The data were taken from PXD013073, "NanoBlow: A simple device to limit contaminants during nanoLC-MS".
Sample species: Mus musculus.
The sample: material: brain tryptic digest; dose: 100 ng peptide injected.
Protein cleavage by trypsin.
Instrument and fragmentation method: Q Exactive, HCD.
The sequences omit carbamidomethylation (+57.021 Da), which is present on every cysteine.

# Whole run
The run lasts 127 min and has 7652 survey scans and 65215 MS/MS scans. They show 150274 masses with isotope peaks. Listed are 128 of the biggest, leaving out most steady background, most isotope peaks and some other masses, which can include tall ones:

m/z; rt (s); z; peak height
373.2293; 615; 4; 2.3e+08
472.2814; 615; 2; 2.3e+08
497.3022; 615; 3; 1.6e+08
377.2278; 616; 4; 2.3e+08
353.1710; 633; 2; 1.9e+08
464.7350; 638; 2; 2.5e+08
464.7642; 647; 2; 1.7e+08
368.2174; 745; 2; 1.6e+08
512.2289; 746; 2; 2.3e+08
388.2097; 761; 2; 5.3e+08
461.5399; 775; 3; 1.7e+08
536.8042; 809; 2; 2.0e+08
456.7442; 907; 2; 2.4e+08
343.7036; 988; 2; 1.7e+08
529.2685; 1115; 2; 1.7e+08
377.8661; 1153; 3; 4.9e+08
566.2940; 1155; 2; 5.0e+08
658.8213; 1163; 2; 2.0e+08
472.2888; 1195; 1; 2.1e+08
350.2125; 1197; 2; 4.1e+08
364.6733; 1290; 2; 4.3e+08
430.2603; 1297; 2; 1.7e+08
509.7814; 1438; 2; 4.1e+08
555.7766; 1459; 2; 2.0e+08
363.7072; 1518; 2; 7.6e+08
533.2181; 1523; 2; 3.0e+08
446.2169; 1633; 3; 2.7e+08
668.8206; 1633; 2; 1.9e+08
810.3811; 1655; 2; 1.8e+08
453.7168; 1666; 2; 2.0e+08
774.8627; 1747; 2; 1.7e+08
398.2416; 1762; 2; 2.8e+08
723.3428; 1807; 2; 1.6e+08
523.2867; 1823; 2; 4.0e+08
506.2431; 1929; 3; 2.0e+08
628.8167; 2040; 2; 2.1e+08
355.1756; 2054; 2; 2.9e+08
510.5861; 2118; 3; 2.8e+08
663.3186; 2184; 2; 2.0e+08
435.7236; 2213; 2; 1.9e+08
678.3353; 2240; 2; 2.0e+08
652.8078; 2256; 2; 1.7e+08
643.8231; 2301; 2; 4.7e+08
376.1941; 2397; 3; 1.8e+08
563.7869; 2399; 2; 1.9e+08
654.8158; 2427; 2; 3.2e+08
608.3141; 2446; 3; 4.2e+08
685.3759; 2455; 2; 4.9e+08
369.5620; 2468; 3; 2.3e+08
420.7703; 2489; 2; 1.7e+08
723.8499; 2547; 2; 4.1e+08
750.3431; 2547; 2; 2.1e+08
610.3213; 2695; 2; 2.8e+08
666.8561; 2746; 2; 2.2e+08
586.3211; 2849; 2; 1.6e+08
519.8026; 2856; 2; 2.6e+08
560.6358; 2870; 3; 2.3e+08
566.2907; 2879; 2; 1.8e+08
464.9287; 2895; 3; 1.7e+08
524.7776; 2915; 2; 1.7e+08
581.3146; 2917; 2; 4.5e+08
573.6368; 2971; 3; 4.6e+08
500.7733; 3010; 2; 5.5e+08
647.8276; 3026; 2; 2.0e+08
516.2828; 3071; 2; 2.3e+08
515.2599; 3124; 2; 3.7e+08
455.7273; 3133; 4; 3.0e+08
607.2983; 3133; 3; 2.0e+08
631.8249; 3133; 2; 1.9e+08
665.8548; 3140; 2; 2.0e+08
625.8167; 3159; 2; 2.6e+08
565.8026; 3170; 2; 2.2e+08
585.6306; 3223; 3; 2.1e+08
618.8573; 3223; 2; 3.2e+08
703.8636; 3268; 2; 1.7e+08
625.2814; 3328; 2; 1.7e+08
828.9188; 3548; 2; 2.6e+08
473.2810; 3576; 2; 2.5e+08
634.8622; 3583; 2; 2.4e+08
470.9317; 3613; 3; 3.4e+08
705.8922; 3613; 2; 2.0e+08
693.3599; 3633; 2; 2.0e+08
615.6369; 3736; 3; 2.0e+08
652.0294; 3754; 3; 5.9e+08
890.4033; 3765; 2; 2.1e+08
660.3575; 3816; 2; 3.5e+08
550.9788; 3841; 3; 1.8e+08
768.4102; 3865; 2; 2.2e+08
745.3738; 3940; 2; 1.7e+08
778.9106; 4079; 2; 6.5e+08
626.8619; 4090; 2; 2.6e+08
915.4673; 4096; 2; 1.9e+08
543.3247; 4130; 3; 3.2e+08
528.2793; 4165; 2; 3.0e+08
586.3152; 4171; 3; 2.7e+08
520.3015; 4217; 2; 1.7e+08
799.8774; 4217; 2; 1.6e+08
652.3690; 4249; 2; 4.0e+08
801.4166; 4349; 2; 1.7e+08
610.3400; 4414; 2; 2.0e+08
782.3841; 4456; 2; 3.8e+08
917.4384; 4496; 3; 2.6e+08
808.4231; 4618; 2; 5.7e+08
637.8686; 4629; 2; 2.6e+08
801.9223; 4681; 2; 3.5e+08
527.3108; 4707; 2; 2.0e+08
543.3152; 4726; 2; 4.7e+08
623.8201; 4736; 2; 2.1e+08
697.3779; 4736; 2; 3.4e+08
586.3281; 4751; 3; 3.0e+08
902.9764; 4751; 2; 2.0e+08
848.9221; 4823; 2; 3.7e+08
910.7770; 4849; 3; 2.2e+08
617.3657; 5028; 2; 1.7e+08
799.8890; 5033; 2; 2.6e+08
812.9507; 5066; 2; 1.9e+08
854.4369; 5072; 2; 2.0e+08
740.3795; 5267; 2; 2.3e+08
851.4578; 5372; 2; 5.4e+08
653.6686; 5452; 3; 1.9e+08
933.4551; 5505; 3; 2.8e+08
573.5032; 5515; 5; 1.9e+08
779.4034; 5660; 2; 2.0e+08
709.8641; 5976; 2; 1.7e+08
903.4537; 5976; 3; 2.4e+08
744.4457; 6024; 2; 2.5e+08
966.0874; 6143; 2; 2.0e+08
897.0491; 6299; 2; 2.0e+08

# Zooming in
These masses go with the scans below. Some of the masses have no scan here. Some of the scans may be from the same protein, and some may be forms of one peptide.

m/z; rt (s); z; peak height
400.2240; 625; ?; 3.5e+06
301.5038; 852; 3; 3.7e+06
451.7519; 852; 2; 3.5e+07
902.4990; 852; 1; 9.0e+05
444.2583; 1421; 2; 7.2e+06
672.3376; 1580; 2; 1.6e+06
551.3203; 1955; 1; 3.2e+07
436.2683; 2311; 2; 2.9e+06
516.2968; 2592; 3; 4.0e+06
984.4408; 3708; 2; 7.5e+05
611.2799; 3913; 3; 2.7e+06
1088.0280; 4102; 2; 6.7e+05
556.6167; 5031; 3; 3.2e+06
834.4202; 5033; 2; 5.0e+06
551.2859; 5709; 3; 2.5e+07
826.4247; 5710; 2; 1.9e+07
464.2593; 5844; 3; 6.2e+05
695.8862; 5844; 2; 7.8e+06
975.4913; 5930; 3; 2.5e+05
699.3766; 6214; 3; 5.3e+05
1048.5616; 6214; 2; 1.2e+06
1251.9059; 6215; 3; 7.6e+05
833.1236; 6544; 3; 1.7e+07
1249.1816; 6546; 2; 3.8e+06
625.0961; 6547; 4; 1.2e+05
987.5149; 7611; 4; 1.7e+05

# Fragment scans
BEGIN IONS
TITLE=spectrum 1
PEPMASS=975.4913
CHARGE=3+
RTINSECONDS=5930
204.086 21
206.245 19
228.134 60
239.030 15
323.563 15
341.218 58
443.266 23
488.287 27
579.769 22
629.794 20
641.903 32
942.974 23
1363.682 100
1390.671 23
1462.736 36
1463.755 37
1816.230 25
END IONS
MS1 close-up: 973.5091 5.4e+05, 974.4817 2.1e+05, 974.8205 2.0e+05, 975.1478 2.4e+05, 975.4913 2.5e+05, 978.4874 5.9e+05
Match: not identified

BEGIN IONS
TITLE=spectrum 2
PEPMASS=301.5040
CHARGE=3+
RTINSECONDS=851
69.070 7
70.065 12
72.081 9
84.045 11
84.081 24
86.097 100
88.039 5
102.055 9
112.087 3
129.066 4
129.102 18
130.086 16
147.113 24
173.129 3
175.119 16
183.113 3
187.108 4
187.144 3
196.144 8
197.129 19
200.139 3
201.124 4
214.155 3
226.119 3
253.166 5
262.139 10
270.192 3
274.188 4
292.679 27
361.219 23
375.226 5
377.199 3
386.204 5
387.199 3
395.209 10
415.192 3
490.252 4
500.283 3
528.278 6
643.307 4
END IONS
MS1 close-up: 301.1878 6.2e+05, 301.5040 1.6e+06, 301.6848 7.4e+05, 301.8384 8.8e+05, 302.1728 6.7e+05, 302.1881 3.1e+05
Match: IREEIDK
ID confidence: probable
Fragment ions: y1 147.113, y2 262.139, y3 375.226, y6^2 395.209, b2 270.192, b4 528.278, y1-H2O 129.102, y1-NH3 130.086, y6-H2O^2 386.204, b2-NH3 253.166, a4 500.283, internal REE 415.192, imm. E-H2O 84.045, imm. K-NH3 84.081, imm. L/I 86.097, imm. D 88.039, imm. E 102.055, imm. R-NH3 112.087

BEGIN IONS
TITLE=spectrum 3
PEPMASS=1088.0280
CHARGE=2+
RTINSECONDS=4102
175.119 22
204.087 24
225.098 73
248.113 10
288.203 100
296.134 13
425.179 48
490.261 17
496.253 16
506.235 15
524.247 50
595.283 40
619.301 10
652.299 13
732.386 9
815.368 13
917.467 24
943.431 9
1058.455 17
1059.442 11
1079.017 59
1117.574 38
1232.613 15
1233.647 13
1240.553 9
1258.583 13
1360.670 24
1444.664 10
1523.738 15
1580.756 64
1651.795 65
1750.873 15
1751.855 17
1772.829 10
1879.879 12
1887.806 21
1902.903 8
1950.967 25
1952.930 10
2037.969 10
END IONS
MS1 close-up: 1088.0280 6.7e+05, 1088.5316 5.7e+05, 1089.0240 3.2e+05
Match: HSAEVAGYQDSIGQLESDLR
ID confidence: secure
Fragment ions: y1 175.119, y2 288.203, y4 490.261, y5 619.301, y6 732.386, y8 917.467, y10 1117.574, y11 1232.613, y12 1360.670, y13 1523.738, y14 1580.756, y15 1651.795, y16 1750.873, y17 1879.879, y18 1950.967, y19 2037.969, b2 225.098, b3 296.134, b4 425.179, b5 524.247, b6 595.283, b7 652.299, b8 815.368, b9 943.431, b10 1058.455, b12 1258.583, b17 1772.829, b18 1887.806, b5-H2O 506.235, b12-H2O 1240.553, a5 496.253, parent-H2O^2 1079.017

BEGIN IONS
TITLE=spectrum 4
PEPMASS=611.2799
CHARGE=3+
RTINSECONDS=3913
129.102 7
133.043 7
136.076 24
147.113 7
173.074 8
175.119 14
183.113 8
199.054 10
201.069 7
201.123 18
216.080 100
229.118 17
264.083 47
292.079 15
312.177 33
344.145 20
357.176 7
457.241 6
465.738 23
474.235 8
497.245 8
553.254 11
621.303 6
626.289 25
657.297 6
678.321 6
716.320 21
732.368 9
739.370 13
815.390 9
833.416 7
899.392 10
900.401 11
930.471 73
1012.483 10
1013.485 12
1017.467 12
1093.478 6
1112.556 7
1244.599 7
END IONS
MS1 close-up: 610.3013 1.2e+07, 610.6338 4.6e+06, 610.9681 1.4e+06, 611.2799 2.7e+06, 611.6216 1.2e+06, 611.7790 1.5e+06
Match: RDPQELYDVYCFAR
ID confidence: probable
Fragment ions: y1 175.119, y4 553.254, y5 716.320, y6 815.390, y8 1093.478, b4 497.245, b5 626.289, b6 739.370, b8 1017.467, imm. C(cam) 133.043, imm. Y 136.076

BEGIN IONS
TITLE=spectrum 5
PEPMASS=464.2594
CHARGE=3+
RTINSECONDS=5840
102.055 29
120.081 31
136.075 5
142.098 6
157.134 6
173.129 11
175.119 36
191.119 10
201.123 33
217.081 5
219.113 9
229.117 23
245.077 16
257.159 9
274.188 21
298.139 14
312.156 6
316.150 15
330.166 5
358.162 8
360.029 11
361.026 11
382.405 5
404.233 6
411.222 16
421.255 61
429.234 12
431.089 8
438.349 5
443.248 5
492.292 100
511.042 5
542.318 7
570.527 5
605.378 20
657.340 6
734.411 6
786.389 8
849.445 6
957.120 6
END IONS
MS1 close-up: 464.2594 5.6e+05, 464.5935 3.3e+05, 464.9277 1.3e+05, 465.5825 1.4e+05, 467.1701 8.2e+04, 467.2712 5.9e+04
Match: VESLLDELAFVR
ID confidence: secure
Fragment ions: y1 175.119, y2 274.188, y3 421.255, y4 492.292, y5 605.378, y7 849.445, b2 229.117, b3 316.150, b4 429.234, b5 542.318, b6 657.340, b7 786.389, y2-NH3 257.159, y3-NH3 404.233, b3-H2O 298.139, b4-H2O 411.222, a2 201.123, internal AF-CO 191.119, internal ES 217.081, internal AF 219.113, internal DE 245.077, internal ESL-H2O 312.156, internal ESL 330.166, internal LDE 358.162, internal ESLL 443.248, imm. E 102.055, imm. F 120.081

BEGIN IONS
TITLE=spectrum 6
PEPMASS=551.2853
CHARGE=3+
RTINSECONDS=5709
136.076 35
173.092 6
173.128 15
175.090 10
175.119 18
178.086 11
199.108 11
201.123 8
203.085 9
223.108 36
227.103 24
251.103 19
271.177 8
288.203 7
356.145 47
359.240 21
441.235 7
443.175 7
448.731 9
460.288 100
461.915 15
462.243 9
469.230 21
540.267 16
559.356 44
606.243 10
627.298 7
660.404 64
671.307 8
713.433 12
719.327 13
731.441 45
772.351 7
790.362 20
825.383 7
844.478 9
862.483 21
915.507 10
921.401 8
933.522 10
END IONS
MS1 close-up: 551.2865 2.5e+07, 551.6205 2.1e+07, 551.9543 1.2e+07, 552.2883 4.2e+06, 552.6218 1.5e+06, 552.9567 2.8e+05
Match: YSPEEIAMATVTALR
ID confidence: secure
Fragment ions: y1 175.119, y2 288.203, y3 359.240, y4 460.288, y5 559.356, y6 660.404, y7 731.441, y8 862.483, y9 933.522, b2 251.103, b5 606.243, b6 719.327, b7 790.362, b8 921.401, y2-NH3 271.177, y7-H2O 713.433, y8-H2O 844.478, y9-H2O 915.507, b7-H2O 772.351, a2 223.108, internal AT 173.092, internal TV-CO 173.128, internal AM-CO 175.090, internal PE-CO 199.108, internal TV 201.123, internal AM 203.085, internal PE 227.103, internal PEE 356.145, internal SPEE 443.175, internal PEEI 469.230, internal PEEIA 540.267, internal PEEIAM 671.307, imm. Y 136.076

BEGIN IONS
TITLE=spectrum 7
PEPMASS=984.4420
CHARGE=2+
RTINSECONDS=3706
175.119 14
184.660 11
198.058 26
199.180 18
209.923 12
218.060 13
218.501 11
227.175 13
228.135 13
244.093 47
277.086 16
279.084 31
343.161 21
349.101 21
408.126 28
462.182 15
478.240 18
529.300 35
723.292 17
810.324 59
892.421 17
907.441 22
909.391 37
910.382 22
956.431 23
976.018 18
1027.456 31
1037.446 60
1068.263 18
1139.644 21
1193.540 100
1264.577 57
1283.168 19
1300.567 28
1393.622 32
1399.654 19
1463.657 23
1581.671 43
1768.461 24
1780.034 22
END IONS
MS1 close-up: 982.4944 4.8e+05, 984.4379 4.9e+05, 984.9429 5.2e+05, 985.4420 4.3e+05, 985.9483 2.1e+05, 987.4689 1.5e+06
Match: LLCGMEAGVQVSCMQER
ID confidence: secure
Fragment ions: y1 175.119, y5 723.292, y6 810.324, y7 909.391, y8 1037.446, y10 1193.540, y11 1264.577, y12 1393.622, y14 1581.671, b2 227.175, a2 199.180, internal CG 218.060, internal VQ 228.135, internal CGM 349.101, internal LCGM 462.182

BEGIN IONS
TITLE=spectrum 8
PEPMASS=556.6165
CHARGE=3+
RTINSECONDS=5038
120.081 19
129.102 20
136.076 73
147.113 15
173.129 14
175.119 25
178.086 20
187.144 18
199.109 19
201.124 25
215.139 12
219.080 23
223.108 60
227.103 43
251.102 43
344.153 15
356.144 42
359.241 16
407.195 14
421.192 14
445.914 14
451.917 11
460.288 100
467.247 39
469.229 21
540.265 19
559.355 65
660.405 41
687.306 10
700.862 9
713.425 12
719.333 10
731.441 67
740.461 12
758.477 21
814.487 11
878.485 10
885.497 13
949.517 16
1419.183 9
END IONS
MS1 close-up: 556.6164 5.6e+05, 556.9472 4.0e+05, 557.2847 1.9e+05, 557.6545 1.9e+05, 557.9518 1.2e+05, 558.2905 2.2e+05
Compared with scan 6, the neutral mass is about 15.99 Da heavier. The peaks in common include scan 6's b2, b6, y1, y3, y4, y5, y6 and y7. Shifted by that mass: scan 6's y8 to 878.485, y9 to 949.517.
Match: YSPEEIAM(+15.99)ATVTALR
ID confidence: secure
Fragment ions: y1 175.119, y3 359.241, y4 460.288, y5 559.355, y6 660.405, y7 731.441, y8 878.485, y9 949.517, b2 251.102, b6 719.333, y7-H2O 713.425, y13-NH3^2 700.862, a2 223.108, internal TV-CO 173.129, internal PE-CO 199.109, internal TV 201.124, internal AM(+15.99) 219.080, internal PE 227.103, internal PEE 356.144, internal PEEI 469.229, internal PEEIA 540.265, internal PEEIAM(+15.99) 687.306, imm. Y 136.076

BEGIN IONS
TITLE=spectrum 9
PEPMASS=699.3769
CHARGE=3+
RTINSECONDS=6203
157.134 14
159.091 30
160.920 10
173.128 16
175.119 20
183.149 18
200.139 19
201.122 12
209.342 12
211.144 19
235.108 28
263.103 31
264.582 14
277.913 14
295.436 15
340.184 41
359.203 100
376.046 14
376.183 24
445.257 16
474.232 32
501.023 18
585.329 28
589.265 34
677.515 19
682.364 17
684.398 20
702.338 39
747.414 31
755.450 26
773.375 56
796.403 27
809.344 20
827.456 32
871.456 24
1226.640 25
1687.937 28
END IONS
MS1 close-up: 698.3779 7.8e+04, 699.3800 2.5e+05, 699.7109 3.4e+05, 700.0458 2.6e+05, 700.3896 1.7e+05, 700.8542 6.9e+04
Match: ISWLTNGVPIEIALDDPSR
ID confidence: probable
Fragment ions: y1 175.119, y3 359.203, y4 474.232, y5 589.265, y6 702.338, y7 773.375, b2 201.122, b8 871.456, y13-H2O^2 682.364, a2 173.128, internal PI-CO 183.149, internal PI 211.144, internal PIE 340.184, imm. W 159.091

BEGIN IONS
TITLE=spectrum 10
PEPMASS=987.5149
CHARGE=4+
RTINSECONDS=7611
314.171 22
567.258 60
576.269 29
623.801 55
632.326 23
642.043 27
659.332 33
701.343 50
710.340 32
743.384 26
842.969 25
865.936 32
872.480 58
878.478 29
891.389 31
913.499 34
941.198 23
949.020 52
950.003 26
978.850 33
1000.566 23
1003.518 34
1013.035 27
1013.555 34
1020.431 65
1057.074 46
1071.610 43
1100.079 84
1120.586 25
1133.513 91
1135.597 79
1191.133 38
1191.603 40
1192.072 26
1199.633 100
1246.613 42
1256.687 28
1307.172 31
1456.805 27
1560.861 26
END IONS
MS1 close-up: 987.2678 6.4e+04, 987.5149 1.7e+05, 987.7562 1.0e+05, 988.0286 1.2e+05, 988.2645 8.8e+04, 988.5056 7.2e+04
Match: Q(+0.98)VHDEEVAELLATLQASSQAAAEVDVAVAKPDLTSALR
ID confidence: uncertain
Competing matches: QVHDEEVAELLATLQASSQAAAEVDVAVAKPDLTSALR via the M+1 peak [outside chance]
Fragment ions for the first candidate: y8 872.480, y9 1000.566, y10 1071.610, y18^2 913.499, y19^2 949.020, y20^2 1013.035, y22^2 1100.079, y23^2 1135.597, y24^2 1199.633, y30^3 1013.555, b10^2 576.269, b24^2 1246.613, y24-NH3^2 1191.133, b8-H2O 891.389, b9-H2O 1020.431, b10-H2O 1133.513, b10-H2O^2 567.258, b11-H2O^2 623.801, b13-NH3^2 710.340, b16-H2O^2 865.936, internal AEL 314.171

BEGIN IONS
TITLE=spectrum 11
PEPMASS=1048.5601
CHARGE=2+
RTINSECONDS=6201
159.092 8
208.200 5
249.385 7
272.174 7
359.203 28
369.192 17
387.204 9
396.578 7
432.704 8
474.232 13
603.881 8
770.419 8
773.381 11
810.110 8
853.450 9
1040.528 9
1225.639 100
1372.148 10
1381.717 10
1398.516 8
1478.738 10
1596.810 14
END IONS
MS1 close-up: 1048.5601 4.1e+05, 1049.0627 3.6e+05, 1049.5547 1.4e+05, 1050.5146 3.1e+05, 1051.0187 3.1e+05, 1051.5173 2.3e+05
The same neutral mass as scan 9, in a different charge state and at about the same time. Recurring here: scan 9's y3, y4 and y7.
Match: ISWLTNGVPIEIALDDPSR
ID confidence: probable
Fragment ions: y3 359.203, y4 474.232, y7 773.381, y11 1225.639, y13 1381.717, y15 1596.810, b3 387.204, y14-NH3 1478.738, b3-H2O 369.192, b8-H2O 853.450, imm. W 159.092

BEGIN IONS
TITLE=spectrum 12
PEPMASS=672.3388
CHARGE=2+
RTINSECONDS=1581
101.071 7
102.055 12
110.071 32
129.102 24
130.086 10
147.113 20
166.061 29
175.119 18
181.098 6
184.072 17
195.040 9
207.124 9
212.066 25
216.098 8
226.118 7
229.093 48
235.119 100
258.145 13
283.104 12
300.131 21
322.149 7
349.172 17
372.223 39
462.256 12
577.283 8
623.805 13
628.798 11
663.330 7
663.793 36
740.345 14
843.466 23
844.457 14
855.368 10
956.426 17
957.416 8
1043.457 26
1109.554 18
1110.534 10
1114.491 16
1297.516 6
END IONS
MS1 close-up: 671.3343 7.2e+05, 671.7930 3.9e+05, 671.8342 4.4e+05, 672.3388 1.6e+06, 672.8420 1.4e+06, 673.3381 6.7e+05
Match: no reliable match

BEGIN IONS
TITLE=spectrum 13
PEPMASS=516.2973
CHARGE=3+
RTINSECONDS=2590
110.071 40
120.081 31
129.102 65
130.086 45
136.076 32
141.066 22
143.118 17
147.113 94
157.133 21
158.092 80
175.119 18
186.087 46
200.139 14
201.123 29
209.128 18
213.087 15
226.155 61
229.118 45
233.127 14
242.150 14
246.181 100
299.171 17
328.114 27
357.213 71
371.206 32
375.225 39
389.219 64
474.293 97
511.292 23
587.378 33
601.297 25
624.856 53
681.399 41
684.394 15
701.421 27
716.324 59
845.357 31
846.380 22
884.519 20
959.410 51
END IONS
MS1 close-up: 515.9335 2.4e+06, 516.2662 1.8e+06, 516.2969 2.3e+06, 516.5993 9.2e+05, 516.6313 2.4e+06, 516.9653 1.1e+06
Match: NALGAVHHTISVTVK
ID confidence: probable
Fragment ions: y1 147.113, y2 246.181, y8 884.519, y9^2 511.292, y12^2 624.856, y13^2 681.399, b2 186.087, b3 299.171, y1-H2O 129.102, y1-NH3 130.086, a2 158.092, internal ALG 242.150, imm. H 110.071
Apparently also in the isolation window: KPYPDDENLVEVK [z=3] - b2 226.155, y3 375.225, b3 389.219, y4 474.293, y5 587.378, b5 601.297, y6 701.421, b6 716.324, b8 959.410

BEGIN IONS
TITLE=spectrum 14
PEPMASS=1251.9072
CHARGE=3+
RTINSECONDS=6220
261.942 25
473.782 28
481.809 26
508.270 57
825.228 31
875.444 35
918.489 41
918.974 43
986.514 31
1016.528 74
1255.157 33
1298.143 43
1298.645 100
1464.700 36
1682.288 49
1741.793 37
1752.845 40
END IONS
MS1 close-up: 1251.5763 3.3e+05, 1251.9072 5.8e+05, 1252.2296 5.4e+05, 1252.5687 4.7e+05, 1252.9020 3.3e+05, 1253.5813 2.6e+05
Match: not identified

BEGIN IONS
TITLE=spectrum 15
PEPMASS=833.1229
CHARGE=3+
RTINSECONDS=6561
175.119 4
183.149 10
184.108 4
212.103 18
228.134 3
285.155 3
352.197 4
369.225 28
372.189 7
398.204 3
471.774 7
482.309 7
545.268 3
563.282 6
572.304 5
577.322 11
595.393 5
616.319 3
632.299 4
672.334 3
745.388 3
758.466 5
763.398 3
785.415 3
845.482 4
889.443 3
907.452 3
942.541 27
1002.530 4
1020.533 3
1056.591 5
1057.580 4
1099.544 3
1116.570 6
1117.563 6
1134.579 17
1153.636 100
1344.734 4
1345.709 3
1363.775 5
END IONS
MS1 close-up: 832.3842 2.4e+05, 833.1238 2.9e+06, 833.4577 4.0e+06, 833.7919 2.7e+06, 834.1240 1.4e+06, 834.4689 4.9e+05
Match: FSTGGLSISGLNPLPNPSYLLPPR
ID confidence: secure
Fragment ions: y1 175.119, y3 369.225, y4 482.309, y5 595.393, y7 845.482, y8 942.541, y8^2 471.774, y9 1056.591, y10 1153.636, y10^2 577.322, y12 1363.775, b6 563.282, b8 763.398, b10 907.452, b11 1020.533, b12 1134.579, y3-NH3 352.197, b6-H2O 545.268, b7-H2O 632.299, b8-H2O 745.388, b10-H2O 889.443, b11-H2O 1002.530, b12-H2O 1116.570, internal NP-CO 184.108, internal NP 212.103, internal LN 228.134, internal GLN 285.155, internal SGLN 372.189, internal PNPSYL 672.334

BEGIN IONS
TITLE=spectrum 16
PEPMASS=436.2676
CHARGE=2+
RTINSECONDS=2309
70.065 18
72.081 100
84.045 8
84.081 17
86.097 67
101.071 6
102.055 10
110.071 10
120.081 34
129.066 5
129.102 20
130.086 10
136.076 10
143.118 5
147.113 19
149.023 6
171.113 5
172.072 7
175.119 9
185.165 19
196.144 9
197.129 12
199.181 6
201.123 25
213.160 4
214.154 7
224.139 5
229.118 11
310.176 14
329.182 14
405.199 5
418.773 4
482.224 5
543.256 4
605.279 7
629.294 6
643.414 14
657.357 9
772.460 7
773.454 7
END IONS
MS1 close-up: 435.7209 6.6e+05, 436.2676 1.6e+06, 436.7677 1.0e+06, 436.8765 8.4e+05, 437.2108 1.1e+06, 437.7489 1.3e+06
Match: VEAQLALK
ID confidence: probable
Fragment ions: y1 147.113, y6 643.414, y7 772.460, b2 229.118, y1-H2O 129.102, y1-NH3 130.086, a2 201.123, imm. V 72.081, imm. E-H2O 84.045, imm. K-NH3 84.081, imm. L/I 86.097, imm. Q 101.071, imm. E 102.055

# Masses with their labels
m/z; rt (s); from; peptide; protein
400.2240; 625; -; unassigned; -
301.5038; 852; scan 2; IREEIDK; Septin5
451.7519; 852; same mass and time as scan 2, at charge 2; IREEIDK; Septin5
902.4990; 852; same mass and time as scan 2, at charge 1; IREEIDK; Septin5
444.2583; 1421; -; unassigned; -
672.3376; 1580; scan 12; unassigned; -
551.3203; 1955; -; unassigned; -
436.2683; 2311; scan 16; VEAQLALK; Snph (or a close relative)
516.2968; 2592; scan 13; NALGAVHHTISVTVK; Nrcam
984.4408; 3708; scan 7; LLCGMEAGVQVSCMQER; Snph
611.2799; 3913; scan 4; RDPQELYDVYCFAR; Ncan
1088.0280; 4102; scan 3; HSAEVAGYQDSIGQLESDLR; Ina
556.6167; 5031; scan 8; YSPEEIAM(+15.99)ATVTALR; Aldoc
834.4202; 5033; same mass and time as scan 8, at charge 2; YSPEEIAM(+15.99)ATVTALR; Aldoc
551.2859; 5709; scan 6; YSPEEIAMATVTALR; Aldoc
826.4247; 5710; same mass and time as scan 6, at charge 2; YSPEEIAMATVTALR; Aldoc
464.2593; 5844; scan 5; VESLLDELAFVR; Ina
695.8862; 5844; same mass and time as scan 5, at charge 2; VESLLDELAFVR; Ina
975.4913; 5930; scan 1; unassigned; -
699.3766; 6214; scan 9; ISWLTNGVPIEIALDDPSR; Nrcam
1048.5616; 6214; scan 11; ISWLTNGVPIEIALDDPSR; Nrcam
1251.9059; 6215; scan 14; unassigned; -
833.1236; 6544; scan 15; FSTGGLSISGLNPLPNPSYLLPPR; Ina
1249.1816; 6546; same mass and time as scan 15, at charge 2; FSTGGLSISGLNPLPNPSYLLPPR; Ina
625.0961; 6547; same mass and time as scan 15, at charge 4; FSTGGLSISGLNPLPNPSYLLPPR; Ina
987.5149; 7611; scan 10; Q(+0.98)VHDEEVAELLATLQASSQAAAEVDVAVAKPDLTSALR (only a guess); Ina, if the peptide is right

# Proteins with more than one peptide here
- Scans 3, 5 and 15: 3 peptides of Alpha-internexin (Ina, P46660). These scans cover residues 217-228, 347-366 and 407-430 of its 501 residues. Scan 10 may belong here too.
- Scans 7 and 16: 2 peptides of Syntaphilin (Snph, Q80U23). These scans cover residues 129-136 and 296-312 of its 495 residues. 1 of the peptides could also come from a close relative.
- Scans 9, 11 and 13: 2 peptides of Neuronal cell adhesion molecule (Nrcam, Q810U4). These scans cover residues 338-352 and 386-404 of its 1256 residues.